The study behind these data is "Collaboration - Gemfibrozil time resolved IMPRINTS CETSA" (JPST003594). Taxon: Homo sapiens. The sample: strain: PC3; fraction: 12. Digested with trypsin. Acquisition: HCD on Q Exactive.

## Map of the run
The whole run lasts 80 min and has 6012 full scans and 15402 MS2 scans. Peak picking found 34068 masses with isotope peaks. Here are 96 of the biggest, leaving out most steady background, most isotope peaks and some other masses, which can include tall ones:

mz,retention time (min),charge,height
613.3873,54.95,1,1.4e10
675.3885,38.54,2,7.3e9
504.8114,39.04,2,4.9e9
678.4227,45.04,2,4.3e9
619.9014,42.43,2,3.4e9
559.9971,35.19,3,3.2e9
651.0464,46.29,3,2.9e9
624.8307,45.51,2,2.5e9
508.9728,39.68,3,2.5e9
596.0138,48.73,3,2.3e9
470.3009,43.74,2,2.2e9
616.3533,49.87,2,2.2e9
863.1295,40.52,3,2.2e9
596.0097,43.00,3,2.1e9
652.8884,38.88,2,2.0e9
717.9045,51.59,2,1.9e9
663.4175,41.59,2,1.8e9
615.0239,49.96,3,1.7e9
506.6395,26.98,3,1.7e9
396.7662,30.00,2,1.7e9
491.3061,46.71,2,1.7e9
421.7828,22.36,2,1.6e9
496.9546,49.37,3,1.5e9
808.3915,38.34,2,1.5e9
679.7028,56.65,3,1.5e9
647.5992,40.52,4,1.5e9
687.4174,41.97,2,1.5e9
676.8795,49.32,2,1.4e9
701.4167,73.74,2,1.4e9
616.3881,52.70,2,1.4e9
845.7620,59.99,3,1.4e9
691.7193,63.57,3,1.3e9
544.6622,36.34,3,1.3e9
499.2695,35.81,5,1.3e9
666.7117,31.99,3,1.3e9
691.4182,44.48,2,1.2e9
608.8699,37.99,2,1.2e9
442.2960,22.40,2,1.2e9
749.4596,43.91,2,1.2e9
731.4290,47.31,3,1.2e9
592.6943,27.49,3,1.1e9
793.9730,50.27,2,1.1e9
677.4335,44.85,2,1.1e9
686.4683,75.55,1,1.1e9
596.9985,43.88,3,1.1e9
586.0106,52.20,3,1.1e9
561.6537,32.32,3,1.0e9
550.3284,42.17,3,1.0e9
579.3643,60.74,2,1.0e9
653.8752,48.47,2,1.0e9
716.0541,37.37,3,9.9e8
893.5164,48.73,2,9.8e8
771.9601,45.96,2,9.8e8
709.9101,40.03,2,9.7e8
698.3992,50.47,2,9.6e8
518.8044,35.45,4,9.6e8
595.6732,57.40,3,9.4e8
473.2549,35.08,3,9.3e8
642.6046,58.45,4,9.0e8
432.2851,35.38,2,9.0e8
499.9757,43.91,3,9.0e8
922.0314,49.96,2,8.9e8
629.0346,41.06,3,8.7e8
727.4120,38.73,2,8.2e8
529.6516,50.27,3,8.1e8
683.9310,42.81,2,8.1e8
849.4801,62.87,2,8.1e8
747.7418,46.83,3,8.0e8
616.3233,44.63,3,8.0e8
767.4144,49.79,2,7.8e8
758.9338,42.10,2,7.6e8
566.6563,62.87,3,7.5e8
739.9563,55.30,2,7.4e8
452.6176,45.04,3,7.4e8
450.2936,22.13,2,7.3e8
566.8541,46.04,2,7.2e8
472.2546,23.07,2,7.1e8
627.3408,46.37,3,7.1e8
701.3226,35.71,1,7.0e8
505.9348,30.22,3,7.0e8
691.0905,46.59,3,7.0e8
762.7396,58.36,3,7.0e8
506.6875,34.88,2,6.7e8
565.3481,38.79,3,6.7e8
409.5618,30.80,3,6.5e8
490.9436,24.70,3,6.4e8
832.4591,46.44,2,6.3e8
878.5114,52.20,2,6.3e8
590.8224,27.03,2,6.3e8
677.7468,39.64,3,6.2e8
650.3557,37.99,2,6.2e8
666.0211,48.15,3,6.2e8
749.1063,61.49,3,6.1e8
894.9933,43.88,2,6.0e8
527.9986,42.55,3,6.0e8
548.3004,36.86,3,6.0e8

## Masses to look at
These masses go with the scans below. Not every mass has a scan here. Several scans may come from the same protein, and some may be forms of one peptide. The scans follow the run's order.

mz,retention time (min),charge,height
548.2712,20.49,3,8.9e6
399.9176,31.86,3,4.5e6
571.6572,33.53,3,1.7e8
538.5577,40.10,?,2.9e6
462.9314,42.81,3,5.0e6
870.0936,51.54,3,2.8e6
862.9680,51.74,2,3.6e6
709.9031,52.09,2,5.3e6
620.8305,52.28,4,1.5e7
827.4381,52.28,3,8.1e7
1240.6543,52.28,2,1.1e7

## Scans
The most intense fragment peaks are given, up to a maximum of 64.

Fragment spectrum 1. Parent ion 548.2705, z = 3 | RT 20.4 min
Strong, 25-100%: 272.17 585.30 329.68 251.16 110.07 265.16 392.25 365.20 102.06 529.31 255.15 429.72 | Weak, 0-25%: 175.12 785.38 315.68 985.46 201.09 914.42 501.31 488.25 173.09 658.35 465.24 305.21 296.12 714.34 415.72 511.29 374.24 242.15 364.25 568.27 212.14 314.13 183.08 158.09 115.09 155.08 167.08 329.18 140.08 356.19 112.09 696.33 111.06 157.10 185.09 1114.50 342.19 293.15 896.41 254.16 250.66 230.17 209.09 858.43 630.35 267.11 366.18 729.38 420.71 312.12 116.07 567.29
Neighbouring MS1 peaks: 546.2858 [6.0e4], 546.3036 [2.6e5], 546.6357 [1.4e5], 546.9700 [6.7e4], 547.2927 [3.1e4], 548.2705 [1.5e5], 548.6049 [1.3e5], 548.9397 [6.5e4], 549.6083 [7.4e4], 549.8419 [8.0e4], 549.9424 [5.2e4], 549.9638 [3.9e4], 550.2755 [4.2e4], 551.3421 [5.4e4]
Best hit: [TMTpro]-SHEAEAEPSEPR
Assignment confidence: near certain, 99%
Ion assignments: 175.12 y1, 272.17 y2, 488.25 y4, 585.30 y5, 293.15 y5++, 714.34 y6, 785.38 y7, 914.42 y8, 985.46 y9, 1114.50 y10, 392.25 b1, 529.31 b2, 265.16 b2++, 658.35 b3, 329.68 b3++, 729.38 b4, 365.20 b4++, 858.43 b5, 429.72 b5++, 465.24 b6++, 158.09 y1-NH3, 254.16 y2-H2O, 255.15 y2-NH3, 567.29 y5-H2O, 568.27 y5-NH3, 696.33 y6-H2O, 896.41 y8-H2O, 511.29 b2-H2O, 356.19 b4-H2O++, 420.71 b5-H2O++, 364.25 a1, 501.31 a2, 630.35 a3, 157.10 internal PS-CO, 167.08 internal PS-H2O, 173.09 internal EA-CO, 183.08 internal EA-H2O, 185.09 internal PS, 201.09 internal EA, 267.11 internal HE, 296.12 internal EPS-H2O, 314.13 internal EPS, 102.06 immonium E, 110.07 immonium H, 112.09 immonium R-NH3, 305.21 tag ion

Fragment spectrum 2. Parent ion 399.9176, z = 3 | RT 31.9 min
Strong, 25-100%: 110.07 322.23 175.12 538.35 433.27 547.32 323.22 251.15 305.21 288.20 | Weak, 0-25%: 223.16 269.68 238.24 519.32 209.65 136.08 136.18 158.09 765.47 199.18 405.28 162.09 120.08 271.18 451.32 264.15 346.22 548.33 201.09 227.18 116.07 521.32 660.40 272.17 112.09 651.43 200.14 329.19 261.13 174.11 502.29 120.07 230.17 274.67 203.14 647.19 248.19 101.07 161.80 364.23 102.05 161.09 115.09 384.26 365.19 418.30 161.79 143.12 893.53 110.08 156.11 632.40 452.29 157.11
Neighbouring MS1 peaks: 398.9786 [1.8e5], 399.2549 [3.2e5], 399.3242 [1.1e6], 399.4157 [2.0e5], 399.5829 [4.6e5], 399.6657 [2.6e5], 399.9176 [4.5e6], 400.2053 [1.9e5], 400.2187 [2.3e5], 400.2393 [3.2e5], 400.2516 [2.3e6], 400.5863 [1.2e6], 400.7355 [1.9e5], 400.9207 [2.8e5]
Best hit: [TMTpro]-QNIHLIR
Assignment confidence: very likely, 95%
Ion assignments: 175.12 y1, 288.20 y2, 538.35 y4, 269.68 y4++, 651.43 y5, 765.47 y6, 433.27 b1, 547.32 b2, 660.40 b3, 157.11 y1-H2O, 158.09 y1-NH3, 271.18 y2-NH3, 384.26 y3-NH3, 521.32 y4-NH3, 405.28 a1, 519.32 a2, 632.40 a3, 199.18 internal LI-CO, 223.16 internal IH-CO, 227.18 internal LI, 251.15 internal IH, 364.23 internal IHL, 365.19 internal NIH, 101.07 immonium Q, 110.07 immonium H, 112.09 immonium R-NH3, 305.21 tag ion

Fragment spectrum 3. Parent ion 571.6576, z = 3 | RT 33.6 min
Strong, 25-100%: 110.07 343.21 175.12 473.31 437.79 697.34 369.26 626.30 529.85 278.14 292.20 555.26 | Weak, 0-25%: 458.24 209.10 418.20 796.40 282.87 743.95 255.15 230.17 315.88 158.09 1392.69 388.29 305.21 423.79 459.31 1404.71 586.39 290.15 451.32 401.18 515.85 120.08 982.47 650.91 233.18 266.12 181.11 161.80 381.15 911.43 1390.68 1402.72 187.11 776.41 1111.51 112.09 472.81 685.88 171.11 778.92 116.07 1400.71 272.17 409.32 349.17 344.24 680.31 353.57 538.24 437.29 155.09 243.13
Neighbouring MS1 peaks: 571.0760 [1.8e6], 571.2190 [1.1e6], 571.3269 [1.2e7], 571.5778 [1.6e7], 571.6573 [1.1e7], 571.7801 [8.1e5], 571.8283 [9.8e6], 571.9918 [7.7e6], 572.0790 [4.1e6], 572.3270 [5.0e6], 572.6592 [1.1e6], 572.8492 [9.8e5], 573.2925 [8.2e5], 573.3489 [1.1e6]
Best hit: unassigned

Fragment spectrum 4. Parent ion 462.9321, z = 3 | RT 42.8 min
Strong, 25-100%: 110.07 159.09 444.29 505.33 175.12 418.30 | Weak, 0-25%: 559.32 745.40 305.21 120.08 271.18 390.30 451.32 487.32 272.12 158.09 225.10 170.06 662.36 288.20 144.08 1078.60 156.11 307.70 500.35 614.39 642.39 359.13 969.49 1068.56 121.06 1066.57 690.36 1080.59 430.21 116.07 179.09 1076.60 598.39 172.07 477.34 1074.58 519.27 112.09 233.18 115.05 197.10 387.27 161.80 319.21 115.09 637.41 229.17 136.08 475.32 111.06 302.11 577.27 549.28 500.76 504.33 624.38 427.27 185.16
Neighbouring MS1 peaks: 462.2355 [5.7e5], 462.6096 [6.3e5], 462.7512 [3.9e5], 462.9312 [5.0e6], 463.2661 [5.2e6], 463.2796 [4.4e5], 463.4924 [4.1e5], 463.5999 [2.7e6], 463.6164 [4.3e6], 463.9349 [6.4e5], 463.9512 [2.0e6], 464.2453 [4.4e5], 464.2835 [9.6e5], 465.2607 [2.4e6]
Best hit: [TMTpro]-ISHWDGVIR
Assignment confidence: near certain, 99%
Ion assignments: 175.12 y1, 288.20 y2, 387.27 y3, 444.29 y4, 559.32 y5, 745.40 y6, 969.49 y8, 418.30 b1, 505.33 b2, 642.39 b3, 500.76 b6++, 158.09 y1-NH3, 271.18 y2-NH3, 427.27 y4-NH3, 487.32 b2-H2O, 624.38 b3-H2O, 390.30 a1, 477.34 a2, 614.39 a3, 197.10 internal SH-CO, 225.10 internal SH, 272.12 internal DGV, 302.11 internal WD, 359.13 internal WDG, 110.07 immonium H, 112.09 immonium R-NH3, 159.09 immonium W, 305.21 tag ion

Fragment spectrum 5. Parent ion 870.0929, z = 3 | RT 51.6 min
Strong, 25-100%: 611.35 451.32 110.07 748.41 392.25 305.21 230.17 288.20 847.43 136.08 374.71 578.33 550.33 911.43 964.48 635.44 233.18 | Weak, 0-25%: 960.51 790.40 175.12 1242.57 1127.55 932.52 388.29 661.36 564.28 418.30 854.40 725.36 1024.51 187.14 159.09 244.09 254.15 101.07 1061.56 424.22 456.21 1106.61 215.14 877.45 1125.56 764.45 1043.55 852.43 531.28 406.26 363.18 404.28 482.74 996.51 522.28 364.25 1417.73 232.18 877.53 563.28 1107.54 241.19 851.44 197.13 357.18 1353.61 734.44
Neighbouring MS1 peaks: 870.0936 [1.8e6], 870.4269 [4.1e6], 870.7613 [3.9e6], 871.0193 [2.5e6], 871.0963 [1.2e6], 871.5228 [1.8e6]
Best hit: [TMTpro]-SWM[Oxidation]EGLTLQDYSEHC[Carbamidomethyl]K[TMTpro]
Assignment confidence: near certain, 99%
Ion assignments: 451.32 y1, 611.35 y2, 748.41 y3, 374.71 y3++, 877.45 y4, 964.48 y5, 482.74 y5++, 1127.55 y6, 564.28 y6++, 1242.57 y7, 392.25 b1, 578.33 b2, 725.36 b3, 854.40 b4, 911.43 b5, 1024.51 b6, 1125.56 b7, 1353.61 y8-NH3, 661.36 b3-CH4SO, 790.40 b4-CH4SO, 847.43 b5-CH4SO, 960.51 b6-CH4SO, 1061.56 b7-CH4SO, 1107.54 b7-H2O, 1417.73 b10-CH4SO, 364.25 a1, 550.33 a2, 996.51 a6, 187.14 internal LT-CO, 197.13 internal LT-H2O, 215.14 internal LT, 244.09 internal QD, 357.18 internal LQD, 101.07 immonium Q, 110.07 immonium H, 136.08 immonium Y, 159.09 immonium W, 305.21 tag ion

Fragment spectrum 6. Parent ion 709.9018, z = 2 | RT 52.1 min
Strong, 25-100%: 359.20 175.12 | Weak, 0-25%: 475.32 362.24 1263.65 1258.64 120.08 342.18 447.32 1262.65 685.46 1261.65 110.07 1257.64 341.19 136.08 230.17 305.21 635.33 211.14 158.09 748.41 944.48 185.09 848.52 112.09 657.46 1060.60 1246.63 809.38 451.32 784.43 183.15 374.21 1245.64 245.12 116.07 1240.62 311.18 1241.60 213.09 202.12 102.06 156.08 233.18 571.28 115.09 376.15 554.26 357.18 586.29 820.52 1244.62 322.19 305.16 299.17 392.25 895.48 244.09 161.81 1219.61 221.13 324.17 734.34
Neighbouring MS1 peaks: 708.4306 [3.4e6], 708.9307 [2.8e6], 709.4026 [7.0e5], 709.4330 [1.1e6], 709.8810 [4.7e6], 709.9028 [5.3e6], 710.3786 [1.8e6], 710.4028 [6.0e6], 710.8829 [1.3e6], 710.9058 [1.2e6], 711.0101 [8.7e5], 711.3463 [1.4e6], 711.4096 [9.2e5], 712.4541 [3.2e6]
Best hit: [TMTpro]-GLPLYPDPSR
Assignment confidence: near certain, 99%
Ion assignments: 175.12 y1, 359.20 y3, 571.28 y5, 734.34 y6, 944.48 y8, 362.24 b1, 475.32 b2, 685.46 b4, 848.52 b5, 1060.60 b7, 158.09 y1-NH3, 245.12 y2-NH3, 341.19 y3-H2O, 342.18 y3-NH3, 554.26 y5-NH3, 447.32 a2, 657.46 a4, 820.52 a5, 183.15 internal LP-CO, 185.09 internal PS, 211.14 internal LP, 213.09 internal PD, 374.21 internal PLY, 376.15 internal YPD, 586.29 internal PLYPD, 112.09 immonium R-NH3, 136.08 immonium Y, 305.21 tag ion
Probably mixed in: [TMTpro]-SNELFTTFR (2+), giving 322.19 y2, 635.33 b3, 748.41 b4, 784.43 y6, 895.48 b5

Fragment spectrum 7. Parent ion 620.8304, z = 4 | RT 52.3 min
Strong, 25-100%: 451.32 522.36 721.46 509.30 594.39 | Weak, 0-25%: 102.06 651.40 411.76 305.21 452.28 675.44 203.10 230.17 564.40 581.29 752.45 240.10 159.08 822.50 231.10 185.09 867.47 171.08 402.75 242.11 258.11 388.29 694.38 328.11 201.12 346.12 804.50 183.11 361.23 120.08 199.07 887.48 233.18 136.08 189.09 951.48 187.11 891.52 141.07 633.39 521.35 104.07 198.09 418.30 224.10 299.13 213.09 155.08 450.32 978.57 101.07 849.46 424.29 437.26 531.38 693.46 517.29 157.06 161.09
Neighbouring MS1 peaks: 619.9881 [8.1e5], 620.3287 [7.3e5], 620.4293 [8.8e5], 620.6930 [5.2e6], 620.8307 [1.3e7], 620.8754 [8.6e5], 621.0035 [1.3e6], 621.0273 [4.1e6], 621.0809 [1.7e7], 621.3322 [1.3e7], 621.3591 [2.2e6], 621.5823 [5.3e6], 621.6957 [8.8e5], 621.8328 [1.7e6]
Best hit: [TMTpro]-FGIVTSSAGTGTTEDTEAK[TMTpro]
Assignment confidence: near certain, 99%
Ion assignments: 451.32 y1, 522.36 y2, 651.40 y3, 752.45 y4, 867.47 y5, 452.28 b1, 509.30 b2, 721.46 b4, 822.50 b5, 633.39 y3-H2O, 849.46 y5-H2O, 804.50 b5-H2O, 891.52 b6-H2O, 424.29 a1, 594.39 a3, 693.46 a4, 141.07 internal SA-H2O, 159.08 internal SA, 161.09 internal TS-CO, 171.08 internal TS-H2O, 183.11 internal VT-H2O, 185.09 internal TT-H2O, 189.09 internal TS, 201.12 internal VT, 203.10 internal TT, 213.09 internal TE-H2O, 231.10 internal TE, 328.11 internal TED-H2O, 346.12 internal TED, 102.06 immonium E, 120.08 immonium F, 305.21 tag ion

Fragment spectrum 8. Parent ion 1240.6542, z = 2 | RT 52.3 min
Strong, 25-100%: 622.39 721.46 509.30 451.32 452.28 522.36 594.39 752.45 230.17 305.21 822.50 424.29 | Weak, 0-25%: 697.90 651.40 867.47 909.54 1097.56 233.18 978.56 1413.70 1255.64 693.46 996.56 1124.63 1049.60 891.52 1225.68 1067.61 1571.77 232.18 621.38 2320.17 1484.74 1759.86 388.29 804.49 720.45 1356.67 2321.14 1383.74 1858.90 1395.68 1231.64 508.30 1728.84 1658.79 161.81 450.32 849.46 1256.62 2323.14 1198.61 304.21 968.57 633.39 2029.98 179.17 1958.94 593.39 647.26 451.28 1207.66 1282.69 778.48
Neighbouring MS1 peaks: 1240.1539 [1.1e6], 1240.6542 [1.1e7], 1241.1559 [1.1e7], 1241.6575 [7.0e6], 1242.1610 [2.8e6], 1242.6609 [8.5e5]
The same neutral mass as scan 7, in a different charge state and at about the same time. Shared peaks include scan 7's b2, b4, b5, y1, y2, y3, y4 and y5.
Best hit: [TMTpro]-FGIVTSSAGTGTTEDTEAK[TMTpro]
Assignment confidence: near certain, 99%
Ion assignments: 451.32 y1, 522.36 y2, 651.40 y3, 752.45 y4, 867.47 y5, 1097.56 y7, 1198.61 y8, 1255.64 y9, 1356.67 y10, 1413.70 y11, 1484.74 y12, 1571.77 y13, 1658.79 y14, 1759.86 y15, 1858.90 y16, 452.28 b1, 509.30 b2, 622.39 b3, 721.46 b4, 822.50 b5, 909.54 b6, 996.56 b7, 1067.61 b8, 1124.63 b9, 1225.68 b10, 1282.69 b11, 1383.74 b12, 1728.84 b15, 1958.94 b17, 2029.98 b18, 633.39 y3-H2O, 849.46 y5-H2O, 1395.68 y11-H2O, 804.49 b5-H2O, 891.52 b6-H2O, 978.56 b7-H2O, 1049.60 b8-H2O, 1207.66 b10-H2O, 424.29 a1, 594.39 a3, 693.46 a4, 968.57 a7, 1231.64 precursor-H2O++, 305.21 tag ion

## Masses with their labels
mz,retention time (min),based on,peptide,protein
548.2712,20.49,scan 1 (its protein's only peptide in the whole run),[TMTpro]-SHEAEAEPSEPR,MANBAL (rests on one peptide)
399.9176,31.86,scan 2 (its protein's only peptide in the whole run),[TMTpro]-QNIHLIR,RSL24D1 (rests on one peptide)
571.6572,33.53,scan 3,unlabelled,-
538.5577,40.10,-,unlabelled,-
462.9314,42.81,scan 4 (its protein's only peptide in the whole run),[TMTpro]-ISHWDGVIR,TBCD (rests on one peptide)
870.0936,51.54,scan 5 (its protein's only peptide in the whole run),[TMTpro]-SWM[Oxidation]EGLTLQDYSEHC[Carbamidomethyl]K[TMTpro],PSMD14 (rests on one peptide)
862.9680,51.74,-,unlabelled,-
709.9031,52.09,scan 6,[TMTpro]-GLPLYPDPSR,Uncharacterized protein FLJ45252 (Q6ZSR9)
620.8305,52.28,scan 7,[TMTpro]-FGIVTSSAGTGTTEDTEAK[TMTpro],SARNP
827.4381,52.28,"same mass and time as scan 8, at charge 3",[TMTpro]-FGIVTSSAGTGTTEDTEAK[TMTpro],SARNP
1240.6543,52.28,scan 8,[TMTpro]-FGIVTSSAGTGTTEDTEAK[TMTpro],SARNP